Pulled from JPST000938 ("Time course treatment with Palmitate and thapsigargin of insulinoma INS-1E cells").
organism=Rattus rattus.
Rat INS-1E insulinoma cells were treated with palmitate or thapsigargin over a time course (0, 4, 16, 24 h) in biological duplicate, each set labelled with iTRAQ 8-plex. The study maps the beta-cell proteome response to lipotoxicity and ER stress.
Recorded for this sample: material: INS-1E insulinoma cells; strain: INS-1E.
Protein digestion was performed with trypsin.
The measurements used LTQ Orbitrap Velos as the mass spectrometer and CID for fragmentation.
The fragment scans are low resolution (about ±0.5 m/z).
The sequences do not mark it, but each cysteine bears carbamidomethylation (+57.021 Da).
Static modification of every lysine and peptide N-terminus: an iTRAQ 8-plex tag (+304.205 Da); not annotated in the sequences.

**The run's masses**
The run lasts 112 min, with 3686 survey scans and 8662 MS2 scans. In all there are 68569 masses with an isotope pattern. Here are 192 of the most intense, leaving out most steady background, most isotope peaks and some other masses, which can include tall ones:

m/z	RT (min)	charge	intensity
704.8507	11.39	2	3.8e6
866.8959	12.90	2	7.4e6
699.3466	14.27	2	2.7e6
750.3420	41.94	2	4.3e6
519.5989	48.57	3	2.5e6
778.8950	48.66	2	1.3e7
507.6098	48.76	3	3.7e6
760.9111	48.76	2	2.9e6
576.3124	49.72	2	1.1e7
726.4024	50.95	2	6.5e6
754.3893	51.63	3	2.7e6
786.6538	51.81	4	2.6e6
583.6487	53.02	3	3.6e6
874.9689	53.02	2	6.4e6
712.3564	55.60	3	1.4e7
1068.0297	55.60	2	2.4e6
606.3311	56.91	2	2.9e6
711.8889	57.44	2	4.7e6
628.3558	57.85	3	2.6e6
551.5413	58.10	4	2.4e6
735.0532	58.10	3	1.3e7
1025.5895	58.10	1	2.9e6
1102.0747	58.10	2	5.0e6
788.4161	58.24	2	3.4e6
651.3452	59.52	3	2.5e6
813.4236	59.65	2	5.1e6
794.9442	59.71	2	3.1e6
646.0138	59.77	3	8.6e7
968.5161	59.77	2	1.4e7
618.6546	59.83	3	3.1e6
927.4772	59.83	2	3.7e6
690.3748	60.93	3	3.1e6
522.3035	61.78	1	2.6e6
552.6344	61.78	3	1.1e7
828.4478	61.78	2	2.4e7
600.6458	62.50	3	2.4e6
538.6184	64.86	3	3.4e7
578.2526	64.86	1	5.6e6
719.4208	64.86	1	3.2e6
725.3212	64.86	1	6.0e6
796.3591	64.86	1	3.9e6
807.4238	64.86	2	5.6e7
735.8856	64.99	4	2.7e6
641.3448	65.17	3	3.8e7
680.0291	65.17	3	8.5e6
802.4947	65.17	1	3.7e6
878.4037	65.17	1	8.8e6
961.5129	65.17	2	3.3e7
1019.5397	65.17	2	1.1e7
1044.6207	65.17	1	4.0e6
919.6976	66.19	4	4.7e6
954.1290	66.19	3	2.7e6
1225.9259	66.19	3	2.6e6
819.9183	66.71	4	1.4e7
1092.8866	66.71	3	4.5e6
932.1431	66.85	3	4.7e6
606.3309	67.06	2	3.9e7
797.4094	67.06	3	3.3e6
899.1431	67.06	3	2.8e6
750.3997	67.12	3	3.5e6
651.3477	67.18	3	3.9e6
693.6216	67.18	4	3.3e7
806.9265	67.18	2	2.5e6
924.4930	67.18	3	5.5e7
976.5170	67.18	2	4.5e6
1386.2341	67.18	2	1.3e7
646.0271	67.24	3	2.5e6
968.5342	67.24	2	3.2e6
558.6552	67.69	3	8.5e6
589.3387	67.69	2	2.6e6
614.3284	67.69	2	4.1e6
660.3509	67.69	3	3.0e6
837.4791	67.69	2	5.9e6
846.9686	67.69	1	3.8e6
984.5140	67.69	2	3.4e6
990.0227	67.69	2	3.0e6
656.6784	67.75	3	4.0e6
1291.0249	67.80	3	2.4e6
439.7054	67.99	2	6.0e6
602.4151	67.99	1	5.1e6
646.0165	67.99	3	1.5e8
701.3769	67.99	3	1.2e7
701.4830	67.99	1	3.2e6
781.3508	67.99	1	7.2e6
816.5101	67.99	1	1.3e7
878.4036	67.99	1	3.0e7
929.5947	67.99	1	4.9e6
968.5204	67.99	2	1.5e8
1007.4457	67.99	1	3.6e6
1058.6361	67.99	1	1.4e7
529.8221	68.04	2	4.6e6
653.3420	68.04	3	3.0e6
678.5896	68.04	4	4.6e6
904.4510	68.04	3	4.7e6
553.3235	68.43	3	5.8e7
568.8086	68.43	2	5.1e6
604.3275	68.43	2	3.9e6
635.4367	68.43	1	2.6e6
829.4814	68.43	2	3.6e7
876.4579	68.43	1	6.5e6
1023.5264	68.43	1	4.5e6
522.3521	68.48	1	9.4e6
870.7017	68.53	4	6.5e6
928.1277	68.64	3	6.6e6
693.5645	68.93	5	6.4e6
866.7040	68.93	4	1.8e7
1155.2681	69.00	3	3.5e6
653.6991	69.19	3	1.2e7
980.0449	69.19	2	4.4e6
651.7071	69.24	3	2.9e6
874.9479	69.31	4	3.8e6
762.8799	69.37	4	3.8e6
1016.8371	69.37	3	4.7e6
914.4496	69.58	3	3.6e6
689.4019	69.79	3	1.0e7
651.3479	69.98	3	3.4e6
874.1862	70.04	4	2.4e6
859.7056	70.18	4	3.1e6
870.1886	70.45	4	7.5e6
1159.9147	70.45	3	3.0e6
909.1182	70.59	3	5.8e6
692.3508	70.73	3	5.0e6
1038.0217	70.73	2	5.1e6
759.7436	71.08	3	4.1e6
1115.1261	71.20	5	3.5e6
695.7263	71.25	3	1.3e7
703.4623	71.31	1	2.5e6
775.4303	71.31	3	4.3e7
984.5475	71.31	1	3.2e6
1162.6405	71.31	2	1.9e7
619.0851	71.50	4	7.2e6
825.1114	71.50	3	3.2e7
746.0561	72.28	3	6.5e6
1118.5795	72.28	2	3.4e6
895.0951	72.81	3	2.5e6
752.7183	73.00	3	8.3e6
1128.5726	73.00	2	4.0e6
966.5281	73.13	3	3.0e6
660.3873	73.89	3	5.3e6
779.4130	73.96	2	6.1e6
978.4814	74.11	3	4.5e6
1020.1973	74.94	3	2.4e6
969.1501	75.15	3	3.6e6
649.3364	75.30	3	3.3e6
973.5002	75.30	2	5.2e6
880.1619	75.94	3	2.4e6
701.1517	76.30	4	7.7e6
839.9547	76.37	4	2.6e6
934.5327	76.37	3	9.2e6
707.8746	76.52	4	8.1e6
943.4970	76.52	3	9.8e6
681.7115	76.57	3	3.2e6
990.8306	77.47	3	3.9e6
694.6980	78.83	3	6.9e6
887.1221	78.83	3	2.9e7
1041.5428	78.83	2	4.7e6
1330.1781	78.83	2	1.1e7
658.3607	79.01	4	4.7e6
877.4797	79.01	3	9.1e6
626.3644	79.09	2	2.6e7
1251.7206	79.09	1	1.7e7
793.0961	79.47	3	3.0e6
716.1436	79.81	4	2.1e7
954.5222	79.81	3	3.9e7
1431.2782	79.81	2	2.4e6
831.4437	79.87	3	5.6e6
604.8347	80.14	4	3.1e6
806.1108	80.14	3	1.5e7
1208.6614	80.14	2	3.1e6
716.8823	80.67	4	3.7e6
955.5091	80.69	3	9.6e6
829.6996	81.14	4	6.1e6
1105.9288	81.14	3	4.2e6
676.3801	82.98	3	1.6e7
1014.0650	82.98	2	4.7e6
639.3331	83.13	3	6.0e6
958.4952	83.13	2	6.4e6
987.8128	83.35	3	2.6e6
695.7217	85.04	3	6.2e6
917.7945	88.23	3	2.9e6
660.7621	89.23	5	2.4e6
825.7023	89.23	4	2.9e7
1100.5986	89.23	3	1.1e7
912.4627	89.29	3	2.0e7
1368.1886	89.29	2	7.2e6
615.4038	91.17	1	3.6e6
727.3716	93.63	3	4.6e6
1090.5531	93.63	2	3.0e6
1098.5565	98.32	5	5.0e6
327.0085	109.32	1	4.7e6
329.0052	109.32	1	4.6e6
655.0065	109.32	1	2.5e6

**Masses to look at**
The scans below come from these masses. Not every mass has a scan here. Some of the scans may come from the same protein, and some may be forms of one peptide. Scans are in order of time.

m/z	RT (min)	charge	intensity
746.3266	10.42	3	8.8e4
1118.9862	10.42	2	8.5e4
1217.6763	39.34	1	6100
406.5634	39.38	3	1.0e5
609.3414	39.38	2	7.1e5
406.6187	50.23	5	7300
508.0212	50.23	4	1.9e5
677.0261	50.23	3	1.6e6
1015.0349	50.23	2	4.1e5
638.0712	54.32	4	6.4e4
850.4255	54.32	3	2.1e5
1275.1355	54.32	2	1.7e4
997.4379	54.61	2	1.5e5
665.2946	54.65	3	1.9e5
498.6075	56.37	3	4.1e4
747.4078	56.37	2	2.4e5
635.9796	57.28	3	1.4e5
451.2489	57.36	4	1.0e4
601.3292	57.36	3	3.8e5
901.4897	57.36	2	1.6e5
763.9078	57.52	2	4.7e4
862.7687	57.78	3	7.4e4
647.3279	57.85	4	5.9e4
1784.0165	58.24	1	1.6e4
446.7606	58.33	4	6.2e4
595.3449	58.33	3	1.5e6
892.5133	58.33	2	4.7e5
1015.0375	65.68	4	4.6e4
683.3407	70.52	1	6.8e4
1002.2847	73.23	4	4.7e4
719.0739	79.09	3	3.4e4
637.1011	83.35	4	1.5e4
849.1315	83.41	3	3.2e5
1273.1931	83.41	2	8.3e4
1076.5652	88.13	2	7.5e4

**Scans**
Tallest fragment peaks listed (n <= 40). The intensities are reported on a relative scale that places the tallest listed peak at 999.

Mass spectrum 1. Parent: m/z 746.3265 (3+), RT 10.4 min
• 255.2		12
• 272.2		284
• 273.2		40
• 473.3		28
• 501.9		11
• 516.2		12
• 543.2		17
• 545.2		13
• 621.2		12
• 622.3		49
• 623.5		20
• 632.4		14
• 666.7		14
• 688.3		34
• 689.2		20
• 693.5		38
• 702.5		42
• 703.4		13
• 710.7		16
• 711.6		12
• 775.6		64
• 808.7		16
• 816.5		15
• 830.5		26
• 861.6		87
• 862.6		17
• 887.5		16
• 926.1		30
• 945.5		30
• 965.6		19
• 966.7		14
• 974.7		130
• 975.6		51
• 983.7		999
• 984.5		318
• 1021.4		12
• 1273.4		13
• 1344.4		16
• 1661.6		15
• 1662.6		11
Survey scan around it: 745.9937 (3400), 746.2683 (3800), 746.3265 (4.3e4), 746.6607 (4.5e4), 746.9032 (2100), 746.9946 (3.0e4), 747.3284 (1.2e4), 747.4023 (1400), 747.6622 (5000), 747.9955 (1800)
Leading candidate: STEAHDGTCSAQGDEDPR (very strong, 99%)
Peak labels:
y2	272.2
b6++	473.3
b3	622.3
b3 M+1	623.5
y6	688.3
y6 M+1	689.2
b4	693.5
b11-H2O++	702.5
b12++	775.6
b5	830.5
b14++	861.6
y8	887.5
b15++	926.1
b6	945.5
b16-H2O++ or y9	974.7
b16++	983.7

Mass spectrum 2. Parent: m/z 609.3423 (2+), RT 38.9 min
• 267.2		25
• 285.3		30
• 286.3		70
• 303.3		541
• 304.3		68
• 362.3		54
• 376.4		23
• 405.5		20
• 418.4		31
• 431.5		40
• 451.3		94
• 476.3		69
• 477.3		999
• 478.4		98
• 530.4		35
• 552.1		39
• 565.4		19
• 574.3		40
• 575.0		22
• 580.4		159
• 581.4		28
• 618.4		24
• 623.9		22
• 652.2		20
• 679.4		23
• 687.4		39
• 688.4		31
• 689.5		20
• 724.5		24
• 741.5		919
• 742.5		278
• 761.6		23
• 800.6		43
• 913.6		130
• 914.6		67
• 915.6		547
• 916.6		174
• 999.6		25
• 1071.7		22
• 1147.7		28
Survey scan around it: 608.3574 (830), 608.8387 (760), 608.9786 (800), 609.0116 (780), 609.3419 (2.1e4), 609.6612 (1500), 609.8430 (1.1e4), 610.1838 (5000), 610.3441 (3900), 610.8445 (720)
Leading candidate: GDPLLDQR (very strong, 99%)
Peak labels:
y2-H2O	285.3
y2-NH3	286.3
y2	303.3
b1	362.3
y3	418.4
b2	477.3
b2 M+1	478.4
b3	574.3
b4	687.4
y6-NH3	724.5
y6	741.5
y6 M+1	742.5
b5	800.6
b6	915.6
b6 M+1	916.6

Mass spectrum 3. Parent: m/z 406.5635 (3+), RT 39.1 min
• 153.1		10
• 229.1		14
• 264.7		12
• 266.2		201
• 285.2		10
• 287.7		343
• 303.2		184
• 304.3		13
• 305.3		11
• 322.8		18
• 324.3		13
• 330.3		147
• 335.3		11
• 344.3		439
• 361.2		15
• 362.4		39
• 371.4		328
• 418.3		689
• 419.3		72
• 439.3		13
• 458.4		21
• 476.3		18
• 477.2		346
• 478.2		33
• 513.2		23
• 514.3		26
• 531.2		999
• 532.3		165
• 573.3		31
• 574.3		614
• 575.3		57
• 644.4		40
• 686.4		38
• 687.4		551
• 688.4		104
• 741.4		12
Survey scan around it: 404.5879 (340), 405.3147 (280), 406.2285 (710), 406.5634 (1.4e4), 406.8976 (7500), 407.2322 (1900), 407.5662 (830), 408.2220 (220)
The same neutral mass as scan 2, in a different charge state and at about the same time. Recurring here: that scan's b2, b3, b4, y2, y3 and y6.
Leading candidate: GDPLLDQR (very strong, 99%)
Peak labels:
y4++	266.2
b3++	287.7
y2	303.2
b4++	344.3
y6++	371.4
y3	418.3
y3 M+1	419.3
b6++	458.4
b2	477.2
b2 M+1	478.2
y4-NH3	514.3
y4	531.2
y4 M+1	532.3
b3	574.3
b3 M+1	575.3
y5	644.4
b4	687.4
b4 M+1	688.4
y6	741.4

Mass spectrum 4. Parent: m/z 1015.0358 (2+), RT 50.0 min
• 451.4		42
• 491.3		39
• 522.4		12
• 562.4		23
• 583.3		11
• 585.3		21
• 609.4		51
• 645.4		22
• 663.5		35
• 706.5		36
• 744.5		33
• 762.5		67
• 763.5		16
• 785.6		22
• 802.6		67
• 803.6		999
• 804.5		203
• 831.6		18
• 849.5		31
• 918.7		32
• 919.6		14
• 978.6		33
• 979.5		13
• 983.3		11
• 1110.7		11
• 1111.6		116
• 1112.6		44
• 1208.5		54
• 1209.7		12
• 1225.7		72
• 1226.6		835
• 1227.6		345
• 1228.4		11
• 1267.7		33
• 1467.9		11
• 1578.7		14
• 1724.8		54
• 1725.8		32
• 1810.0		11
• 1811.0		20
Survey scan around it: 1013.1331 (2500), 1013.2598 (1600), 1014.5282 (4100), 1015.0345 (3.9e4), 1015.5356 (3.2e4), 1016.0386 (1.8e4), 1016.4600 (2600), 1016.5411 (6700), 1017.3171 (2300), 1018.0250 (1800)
Leading candidate: GEATVSFDDPPSAK (very strong, 99%)
Peak labels:
y1	451.4
b2	491.3
y2	522.4
b3	562.4
y3	609.4
b4-H2O	645.4
b4	663.5
y4	706.5
b5-H2O	744.5
b5	762.5
b5 M+1	763.5
y5-H2O	785.6
y5	803.6
y5 M+1	804.5
b6-H2O	831.6
b6	849.5
y6	918.7
y6 M+1	919.6
b7-H2O	978.6
b8	1111.6
b8 M+1	1112.6
b9-H2O	1208.5
b9-H2O M+1	1209.7
b9	1226.6
b9 M+1	1227.6
y9	1267.7

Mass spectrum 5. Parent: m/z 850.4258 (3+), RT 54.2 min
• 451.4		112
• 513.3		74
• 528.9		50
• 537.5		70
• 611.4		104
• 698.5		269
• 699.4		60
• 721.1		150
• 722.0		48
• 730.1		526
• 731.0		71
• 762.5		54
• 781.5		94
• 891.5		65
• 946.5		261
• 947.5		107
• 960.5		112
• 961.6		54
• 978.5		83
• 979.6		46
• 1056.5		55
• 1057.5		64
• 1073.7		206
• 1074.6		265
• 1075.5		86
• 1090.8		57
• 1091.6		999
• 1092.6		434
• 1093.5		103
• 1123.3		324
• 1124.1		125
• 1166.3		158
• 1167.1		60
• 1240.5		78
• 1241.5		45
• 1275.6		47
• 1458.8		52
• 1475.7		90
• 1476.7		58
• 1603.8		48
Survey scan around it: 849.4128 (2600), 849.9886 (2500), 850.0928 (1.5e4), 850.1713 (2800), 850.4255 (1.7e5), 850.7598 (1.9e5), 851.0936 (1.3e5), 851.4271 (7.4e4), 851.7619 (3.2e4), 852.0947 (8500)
Leading candidate: NIDDESLPSSIQTM[Oxidation]SCK (very strong, 99%)
Peak labels:
y1	451.4
y2	611.4
y3	698.5
y3 M+1	699.4
y10-H2O++	721.1
y10++	730.1
b4	762.5
b5	891.5
y5	946.5
y5 M+1	947.5
b6-H2O	960.5
b6	978.5
b6 M+1	979.6
y6-H2O	1056.5
b7-H2O	1073.7
y6	1074.6
y6 M+1	1075.5
b7	1091.6
b7 M+1	1092.6
b9	1275.6
y10	1458.8
b11	1475.7
b11 M+1	1476.7
b12	1603.8

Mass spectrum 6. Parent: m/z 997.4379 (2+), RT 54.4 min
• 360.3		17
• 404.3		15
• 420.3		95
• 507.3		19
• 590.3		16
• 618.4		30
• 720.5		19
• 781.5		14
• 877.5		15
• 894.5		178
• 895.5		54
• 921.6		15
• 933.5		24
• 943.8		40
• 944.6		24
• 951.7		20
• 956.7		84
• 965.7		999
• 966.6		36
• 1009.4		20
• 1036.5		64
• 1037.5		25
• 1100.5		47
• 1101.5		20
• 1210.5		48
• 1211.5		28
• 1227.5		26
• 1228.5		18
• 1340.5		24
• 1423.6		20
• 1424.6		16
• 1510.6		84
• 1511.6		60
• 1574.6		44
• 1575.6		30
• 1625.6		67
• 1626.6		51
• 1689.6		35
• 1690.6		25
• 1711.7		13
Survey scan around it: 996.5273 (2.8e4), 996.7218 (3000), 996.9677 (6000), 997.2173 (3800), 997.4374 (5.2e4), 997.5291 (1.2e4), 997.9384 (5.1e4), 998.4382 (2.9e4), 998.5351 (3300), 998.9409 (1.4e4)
Leading candidate: DSM[Oxidation]IW[Dioxidation]DCTCIGAGR (strong, 90%)
Peak labels:
y4	360.3
b1	420.3
b2	507.3
y8	894.5
y8 M+1	895.5
y9	1009.4
b6	1100.5
b6 M+1	1101.5
y10-NH3	1210.5
y10-NH3 M+1	1211.5
y10	1227.5
y10 M+1	1228.5
y11	1340.5
y13	1574.6
y13 M+1	1575.6

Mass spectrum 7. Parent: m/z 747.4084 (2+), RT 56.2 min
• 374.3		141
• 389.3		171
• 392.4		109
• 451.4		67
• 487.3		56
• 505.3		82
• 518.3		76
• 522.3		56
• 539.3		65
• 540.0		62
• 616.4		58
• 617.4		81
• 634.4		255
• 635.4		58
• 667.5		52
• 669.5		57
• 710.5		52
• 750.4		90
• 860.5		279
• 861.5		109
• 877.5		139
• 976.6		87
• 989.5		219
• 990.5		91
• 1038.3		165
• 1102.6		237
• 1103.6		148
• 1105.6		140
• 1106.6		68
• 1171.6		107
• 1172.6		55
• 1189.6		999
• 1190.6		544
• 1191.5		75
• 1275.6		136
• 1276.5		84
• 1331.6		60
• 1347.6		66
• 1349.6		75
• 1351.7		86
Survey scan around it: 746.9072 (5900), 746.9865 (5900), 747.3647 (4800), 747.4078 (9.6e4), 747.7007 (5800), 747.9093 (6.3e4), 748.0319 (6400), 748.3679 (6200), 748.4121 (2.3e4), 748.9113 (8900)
Leading candidate: SLEDQVETLR (very strong, 99%)
Peak labels:
y3	389.3
b1	392.4
b2-H2O	487.3
b2	505.3
y4	518.3
b3-H2O	616.4
y5	617.4
b3	634.4
b3 M+1	635.4
y7	860.5
y7 M+1	861.5
b5	877.5
b6	976.6
y8	989.5
y8 M+1	990.5
y9	1102.6
y9 M+1	1103.6
b7	1105.6
b7 M+1	1106.6
b8-NH3	1189.6
b8-NH3 M+1	1190.6

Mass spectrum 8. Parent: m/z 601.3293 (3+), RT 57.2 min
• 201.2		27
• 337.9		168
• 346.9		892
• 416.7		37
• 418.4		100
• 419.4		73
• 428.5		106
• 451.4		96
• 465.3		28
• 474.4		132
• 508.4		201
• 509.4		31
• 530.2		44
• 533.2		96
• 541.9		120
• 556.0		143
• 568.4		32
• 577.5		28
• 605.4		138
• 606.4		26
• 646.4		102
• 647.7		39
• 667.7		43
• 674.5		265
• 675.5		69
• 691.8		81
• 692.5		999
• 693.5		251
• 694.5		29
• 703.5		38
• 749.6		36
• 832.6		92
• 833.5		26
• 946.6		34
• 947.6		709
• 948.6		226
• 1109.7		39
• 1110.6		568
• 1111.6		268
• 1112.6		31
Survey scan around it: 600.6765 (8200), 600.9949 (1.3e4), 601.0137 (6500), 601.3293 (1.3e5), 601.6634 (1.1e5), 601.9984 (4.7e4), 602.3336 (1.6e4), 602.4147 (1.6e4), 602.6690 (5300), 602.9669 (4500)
Leading candidate: LDLGEDYPSGK (very strong, 99%)
Peak labels:
y4++	346.9
b5++	416.7
b1	418.4
y5++	428.5
y1	451.4
b6-H2O++	465.3
b6++	474.4
y2	508.4
y2 M+1	509.4
b7++	556.0
y3-H2O	577.5
b3	646.4
y4-H2O	674.5
y4	692.5
y4 M+1	693.5
b4	703.5
b5	832.6
b5 M+1	833.5
b6	947.6
b6 M+1	948.6
b7	1110.6
b7 M+1	1111.6

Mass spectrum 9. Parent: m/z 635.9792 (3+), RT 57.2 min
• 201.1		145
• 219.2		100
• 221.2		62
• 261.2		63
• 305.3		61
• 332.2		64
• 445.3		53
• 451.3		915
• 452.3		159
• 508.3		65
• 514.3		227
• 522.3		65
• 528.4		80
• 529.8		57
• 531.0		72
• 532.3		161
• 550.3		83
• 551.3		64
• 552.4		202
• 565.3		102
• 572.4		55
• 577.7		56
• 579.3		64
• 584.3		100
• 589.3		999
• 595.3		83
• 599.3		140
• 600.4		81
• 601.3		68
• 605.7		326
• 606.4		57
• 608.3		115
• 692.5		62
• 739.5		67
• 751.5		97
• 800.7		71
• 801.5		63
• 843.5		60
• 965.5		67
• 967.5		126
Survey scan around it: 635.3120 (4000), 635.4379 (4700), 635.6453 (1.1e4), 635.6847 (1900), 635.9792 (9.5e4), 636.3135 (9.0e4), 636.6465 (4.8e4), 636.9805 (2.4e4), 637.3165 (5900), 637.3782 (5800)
Leading candidate: not identified

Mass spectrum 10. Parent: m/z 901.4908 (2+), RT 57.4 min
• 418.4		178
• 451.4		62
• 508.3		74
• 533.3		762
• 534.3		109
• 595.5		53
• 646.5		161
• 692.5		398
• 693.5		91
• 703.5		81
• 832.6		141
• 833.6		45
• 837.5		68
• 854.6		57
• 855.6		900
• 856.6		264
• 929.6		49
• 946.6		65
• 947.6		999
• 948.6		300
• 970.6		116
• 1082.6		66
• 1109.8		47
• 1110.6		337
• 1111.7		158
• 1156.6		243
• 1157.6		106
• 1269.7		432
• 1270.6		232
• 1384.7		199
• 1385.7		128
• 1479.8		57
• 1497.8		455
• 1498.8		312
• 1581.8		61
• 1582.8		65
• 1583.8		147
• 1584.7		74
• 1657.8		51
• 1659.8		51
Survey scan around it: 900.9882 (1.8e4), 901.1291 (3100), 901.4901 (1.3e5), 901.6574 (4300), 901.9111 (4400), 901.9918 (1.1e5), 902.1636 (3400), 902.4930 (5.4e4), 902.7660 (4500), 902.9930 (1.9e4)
Same neutral mass as scan 8, at another charge and at about the same time. The peaks in common include that scan's b3, b4, b5, b6, b7, y1, y2 and y4.
Leading candidate: LDLGEDYPSGK (very strong, 99%)
Peak labels:
b1	418.4
y1	451.4
y2	508.3
b2	533.3
b2 M+1	534.3
y3	595.5
b3	646.5
y4	692.5
y4 M+1	693.5
b4	703.5
b5	832.6
b5 M+1	833.6
y5-H2O	837.5
y5	855.6
y5 M+1	856.6
b6-H2O	929.6
b6	947.6
b6 M+1	948.6
y6	970.6
b7	1110.6
b7 M+1	1111.7
y8	1156.6
y8 M+1	1157.6
y9	1269.7
y9 M+1	1270.6
y10	1384.7
y10 M+1	1385.7

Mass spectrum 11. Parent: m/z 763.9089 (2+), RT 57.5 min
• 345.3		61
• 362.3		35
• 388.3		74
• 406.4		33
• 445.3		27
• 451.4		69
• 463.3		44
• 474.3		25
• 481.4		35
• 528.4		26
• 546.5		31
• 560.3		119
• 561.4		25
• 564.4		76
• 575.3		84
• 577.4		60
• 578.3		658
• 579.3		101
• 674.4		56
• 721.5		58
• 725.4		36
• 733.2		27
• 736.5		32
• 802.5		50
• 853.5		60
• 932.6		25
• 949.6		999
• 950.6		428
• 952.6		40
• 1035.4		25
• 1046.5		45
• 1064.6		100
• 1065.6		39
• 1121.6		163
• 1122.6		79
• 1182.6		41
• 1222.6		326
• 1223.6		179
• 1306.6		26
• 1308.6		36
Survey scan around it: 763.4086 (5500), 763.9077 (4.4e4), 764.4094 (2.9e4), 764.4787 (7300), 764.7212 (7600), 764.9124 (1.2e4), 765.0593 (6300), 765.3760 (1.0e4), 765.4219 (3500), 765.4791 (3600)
Leading candidate: TGN[Deamidated]FQVTELGR (very strong, 99%)
Peak labels:
y3	345.3
b1	406.4
b2-H2O	445.3
b2	463.3
y4	474.3
b3-H2O	560.3
y5	575.3
b3	578.3
b3 M+1	579.3
y6	674.4
b4	725.4
y7	802.5
b5	853.5
y8-NH3	932.6
y8	949.6
y8 M+1	950.6
b6	952.6
y9-H2O	1046.5
y9	1064.6
y9 M+1	1065.6
y10	1121.6
y10 M+1	1122.6
b8	1182.6

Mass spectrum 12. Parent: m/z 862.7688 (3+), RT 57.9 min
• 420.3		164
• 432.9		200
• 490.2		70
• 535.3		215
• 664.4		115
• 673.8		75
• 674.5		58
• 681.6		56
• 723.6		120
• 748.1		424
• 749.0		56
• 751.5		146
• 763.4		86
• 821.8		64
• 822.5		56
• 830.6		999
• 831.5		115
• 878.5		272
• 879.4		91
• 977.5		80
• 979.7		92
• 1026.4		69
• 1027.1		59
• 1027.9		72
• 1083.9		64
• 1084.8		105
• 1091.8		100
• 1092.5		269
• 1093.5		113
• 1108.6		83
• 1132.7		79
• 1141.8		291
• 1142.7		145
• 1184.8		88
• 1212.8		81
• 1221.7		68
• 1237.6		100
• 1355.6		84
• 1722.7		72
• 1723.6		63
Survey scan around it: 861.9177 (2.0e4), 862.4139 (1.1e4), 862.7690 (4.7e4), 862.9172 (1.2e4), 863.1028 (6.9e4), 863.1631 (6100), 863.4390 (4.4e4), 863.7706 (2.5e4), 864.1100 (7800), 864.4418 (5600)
Leading candidate: DDEVDVDGTVEEDLGKSR (very strong, 99%)
Peak labels:
b1	420.3
y5++	432.9
b2	535.3
b3	664.4
y11++	748.1
y4	751.5
b4	763.4
b5	878.5
b5 M+1	879.4
b6	977.5
y6	979.7
y16++	1026.4
y17++	1083.9
b7	1092.5
b7 M+1	1093.5
y7	1108.6
y8	1237.6
b13	1722.7
b13 M+1	1723.6

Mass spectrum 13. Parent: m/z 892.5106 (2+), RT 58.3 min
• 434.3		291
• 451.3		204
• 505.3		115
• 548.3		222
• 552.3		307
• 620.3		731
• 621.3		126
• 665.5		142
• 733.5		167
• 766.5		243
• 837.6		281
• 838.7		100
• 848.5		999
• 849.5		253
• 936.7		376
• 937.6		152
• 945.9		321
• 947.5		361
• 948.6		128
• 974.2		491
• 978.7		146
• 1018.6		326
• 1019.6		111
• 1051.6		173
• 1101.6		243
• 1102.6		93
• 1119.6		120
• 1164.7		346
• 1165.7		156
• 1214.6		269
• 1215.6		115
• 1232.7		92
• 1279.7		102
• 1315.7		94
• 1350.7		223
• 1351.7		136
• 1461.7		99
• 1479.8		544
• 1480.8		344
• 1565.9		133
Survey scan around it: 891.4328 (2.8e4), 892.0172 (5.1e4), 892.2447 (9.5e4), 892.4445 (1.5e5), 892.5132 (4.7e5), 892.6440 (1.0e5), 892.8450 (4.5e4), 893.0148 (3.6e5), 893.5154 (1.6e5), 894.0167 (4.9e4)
Leading candidate: EADLDVATITK (strong, 90%)
Peak labels:
b1	434.3
y1	451.3
b2	505.3
y2	552.3
b3	620.3
b3 M+1	621.3
y3	665.5
b4	733.5
y4	766.5
y5	837.6
y5 M+1	838.7
b5	848.5
b5 M+1	849.5
y6	936.7
y6 M+1	937.6
b6	947.5
b6 M+1	948.6
b7	1018.6
b7 M+1	1019.6
y7	1051.6
b8-H2O	1101.6
b8-H2O M+1	1102.6
b8	1119.6
y8	1164.7
y8 M+1	1165.7
b9-H2O	1214.6
b9-H2O M+1	1215.6
b9	1232.7
y9	1279.7
b10-H2O	1315.7
y10	1350.7
y10 M+1	1351.7

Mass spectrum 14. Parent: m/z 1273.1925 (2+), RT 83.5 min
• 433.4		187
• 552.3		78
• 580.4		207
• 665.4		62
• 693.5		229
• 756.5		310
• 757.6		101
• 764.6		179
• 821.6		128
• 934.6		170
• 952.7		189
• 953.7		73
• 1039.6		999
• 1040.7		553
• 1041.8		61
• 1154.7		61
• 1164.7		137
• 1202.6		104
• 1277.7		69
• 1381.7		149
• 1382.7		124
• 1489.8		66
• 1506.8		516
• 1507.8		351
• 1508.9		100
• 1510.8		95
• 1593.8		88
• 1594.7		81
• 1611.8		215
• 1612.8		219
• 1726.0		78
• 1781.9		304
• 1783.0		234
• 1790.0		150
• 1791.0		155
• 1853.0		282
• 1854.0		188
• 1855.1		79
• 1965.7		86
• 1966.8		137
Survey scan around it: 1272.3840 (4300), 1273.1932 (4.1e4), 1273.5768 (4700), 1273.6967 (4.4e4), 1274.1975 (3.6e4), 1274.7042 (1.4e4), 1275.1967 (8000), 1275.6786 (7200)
Leading candidate: QFIAGLTELNDSPVPLELER (very strong, 99%)
Peak labels:
b1	433.4
a2	552.3
b2	580.4
a3	665.4
b3	693.5
y6	756.5
y6 M+1	757.6
b4	764.6
b5	821.6
b6	934.6
y8	952.7
y8 M+1	953.7
y9	1039.6
y9 M+1	1040.7
y10	1154.7
b8	1164.7
b9	1277.7
y12	1381.7
y12 M+1	1382.7
b11-NH3	1489.8
b11	1506.8
b11 M+1	1507.8
y13	1510.8
b12 or y14-H2O	1593.8
y14	1611.8
y14 M+1	1612.8
y16	1781.9
y16 M+1	1783.0
b14	1790.0
b14 M+1	1791.0
y17	1853.0
y17 M+1	1854.0

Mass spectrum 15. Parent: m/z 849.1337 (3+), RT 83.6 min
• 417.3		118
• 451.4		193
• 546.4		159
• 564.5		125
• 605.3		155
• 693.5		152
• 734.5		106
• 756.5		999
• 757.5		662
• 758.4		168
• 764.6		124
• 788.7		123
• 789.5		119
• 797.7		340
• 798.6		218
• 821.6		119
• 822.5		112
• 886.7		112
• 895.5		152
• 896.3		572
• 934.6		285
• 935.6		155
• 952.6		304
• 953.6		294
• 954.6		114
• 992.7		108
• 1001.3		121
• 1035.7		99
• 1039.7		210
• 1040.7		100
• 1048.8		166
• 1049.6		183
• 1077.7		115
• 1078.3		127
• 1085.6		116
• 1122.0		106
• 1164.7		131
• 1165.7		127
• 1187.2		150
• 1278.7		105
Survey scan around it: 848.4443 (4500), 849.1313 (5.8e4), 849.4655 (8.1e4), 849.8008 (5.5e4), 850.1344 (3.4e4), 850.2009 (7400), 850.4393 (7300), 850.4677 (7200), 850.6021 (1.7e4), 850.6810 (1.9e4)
Same neutral mass as scan 14, in a different charge state and at about the same time. Shared peaks include scan 14's b3, b4, b5, b6, b8, y6, y8 and y9.
Leading candidate: QFIAGLTELNDSPVPLELER (very strong, 99%)
Peak labels:
y3	417.3
y4	546.4
b3	693.5
y6	756.5
b4	764.6
b12-H2O++	788.7
b12++	797.7
b5	821.6
b14-H2O++	886.7
b14++	895.5
b6	934.6
y8	952.6
b7	1035.7
y9	1039.7
y9 M+1	1040.7
b18++	1122.0
b8	1164.7

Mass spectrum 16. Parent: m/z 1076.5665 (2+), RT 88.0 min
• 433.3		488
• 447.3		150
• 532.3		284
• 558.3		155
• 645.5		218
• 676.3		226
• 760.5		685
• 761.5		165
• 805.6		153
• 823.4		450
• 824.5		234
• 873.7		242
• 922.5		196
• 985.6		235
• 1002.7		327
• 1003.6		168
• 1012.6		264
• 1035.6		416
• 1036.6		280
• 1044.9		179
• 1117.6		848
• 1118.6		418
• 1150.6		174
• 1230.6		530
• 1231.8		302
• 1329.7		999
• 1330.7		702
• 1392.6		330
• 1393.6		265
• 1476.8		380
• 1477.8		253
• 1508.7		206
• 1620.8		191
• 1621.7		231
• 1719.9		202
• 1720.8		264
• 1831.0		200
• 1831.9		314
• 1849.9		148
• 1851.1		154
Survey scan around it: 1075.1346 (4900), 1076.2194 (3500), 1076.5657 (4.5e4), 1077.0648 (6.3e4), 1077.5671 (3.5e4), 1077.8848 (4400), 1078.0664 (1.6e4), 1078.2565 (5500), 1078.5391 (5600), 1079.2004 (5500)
Leading candidate: QVLDLEDLVFTQGSHF (very strong, 99%)
Peak labels:
b1	433.3
y4	447.3
b2	532.3
y5-NH3	558.3
b3	645.5
y6	676.3
b4	760.5
b4 M+1	761.5
y7	823.4
y7 M+1	824.5
b5	873.7
y8	922.5
b6-NH3	985.6
b6	1002.7
b6 M+1	1003.6
y9	1035.6
y9 M+1	1036.6
b7	1117.6
b7 M+1	1118.6
y10	1150.6
b8	1230.6
b8 M+1	1231.8
b9	1329.7
b9 M+1	1330.7
y12	1392.6
y12 M+1	1393.6
b10	1476.8
b10 M+1	1477.8
y14	1620.8
y14 M+1	1621.7
y15	1719.9
y15 M+1	1720.8
b14-H2O	1831.9
b14	1849.9
b14 M+1	1851.1

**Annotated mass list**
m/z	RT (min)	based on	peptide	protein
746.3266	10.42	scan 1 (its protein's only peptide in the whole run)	STEAHDGTCSAQGDEDPR	Txndc15 (rests on one peptide)
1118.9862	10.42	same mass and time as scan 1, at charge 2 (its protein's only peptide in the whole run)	STEAHDGTCSAQGDEDPR	Txndc15 (rests on one peptide)
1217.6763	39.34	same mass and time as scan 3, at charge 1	GDPLLDQR	Snrnp200
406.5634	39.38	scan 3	GDPLLDQR	Snrnp200
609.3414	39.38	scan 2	GDPLLDQR	Snrnp200
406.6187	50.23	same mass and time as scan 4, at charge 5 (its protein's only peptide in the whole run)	GEATVSFDDPPSAK	Taf15 (rests on one peptide)
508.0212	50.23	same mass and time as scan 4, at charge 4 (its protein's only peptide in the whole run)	GEATVSFDDPPSAK	Taf15 (rests on one peptide)
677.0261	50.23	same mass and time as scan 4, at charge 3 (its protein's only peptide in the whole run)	GEATVSFDDPPSAK	Taf15 (rests on one peptide)
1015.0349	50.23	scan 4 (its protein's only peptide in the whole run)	GEATVSFDDPPSAK	Taf15 (rests on one peptide)
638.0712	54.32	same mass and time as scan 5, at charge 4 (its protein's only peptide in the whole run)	NIDDESLPSSIQTM[Oxidation]SCK	Trrap (rests on one peptide)
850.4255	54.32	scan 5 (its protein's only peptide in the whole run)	NIDDESLPSSIQTM[Oxidation]SCK	Trrap (rests on one peptide)
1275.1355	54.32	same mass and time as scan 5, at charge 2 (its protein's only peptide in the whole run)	NIDDESLPSSIQTM[Oxidation]SCK	Trrap (rests on one peptide)
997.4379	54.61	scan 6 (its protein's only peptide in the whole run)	DSM[Oxidation]IW[Dioxidation]DCTCIGAGR	Fn1 (rests on one peptide)
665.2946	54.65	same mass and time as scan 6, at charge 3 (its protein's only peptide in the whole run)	DSM[Oxidation]IW[Dioxidation]DCTCIGAGR	Fn1 (rests on one peptide)
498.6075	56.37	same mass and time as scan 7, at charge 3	SLEDQVETLR	Prkcsh
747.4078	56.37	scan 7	SLEDQVETLR	Prkcsh
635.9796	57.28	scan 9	no label	-
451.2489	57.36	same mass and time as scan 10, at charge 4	LDLGEDYPSGK	Dhx15
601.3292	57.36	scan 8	LDLGEDYPSGK	Dhx15
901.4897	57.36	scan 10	LDLGEDYPSGK	Dhx15
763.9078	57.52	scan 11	TGN[Deamidated]FQVTELGR	Snrnp200
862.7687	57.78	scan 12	DDEVDVDGTVEEDLGKSR	Hsp90b1
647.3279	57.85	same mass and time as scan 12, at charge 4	DDEVDVDGTVEEDLGKSR	Hsp90b1
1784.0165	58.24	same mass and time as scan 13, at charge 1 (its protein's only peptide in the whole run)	EADLDVATITK	Nup107 (rests on one peptide)
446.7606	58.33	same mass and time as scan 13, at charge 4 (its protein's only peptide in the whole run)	EADLDVATITK	Nup107 (rests on one peptide)
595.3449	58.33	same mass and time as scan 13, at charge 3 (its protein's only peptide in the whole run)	EADLDVATITK	Nup107 (rests on one peptide)
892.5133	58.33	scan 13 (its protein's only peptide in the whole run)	EADLDVATITK	Nup107 (rests on one peptide)
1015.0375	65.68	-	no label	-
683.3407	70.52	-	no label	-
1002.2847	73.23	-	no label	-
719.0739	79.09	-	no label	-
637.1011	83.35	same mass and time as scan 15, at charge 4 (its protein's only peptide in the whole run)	QFIAGLTELNDSPVPLELER	Stxbp5l (rests on one peptide)
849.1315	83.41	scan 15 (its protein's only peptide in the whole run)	QFIAGLTELNDSPVPLELER	Stxbp5l (rests on one peptide)
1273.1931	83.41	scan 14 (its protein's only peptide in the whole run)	QFIAGLTELNDSPVPLELER	Stxbp5l (rests on one peptide)
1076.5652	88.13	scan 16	QVLDLEDLVFTQGSHF	Snrnp200

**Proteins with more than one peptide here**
- Scans 2, 3, 11 and 16: 3 peptides of U5 small nuclear ribonucleoprotein 200 kDa helicase (Snrnp200, F1LNJ2, Rattus norvegicus). These scans cover residues 407-422, 945-952 and 976-986 of its 2139 residues.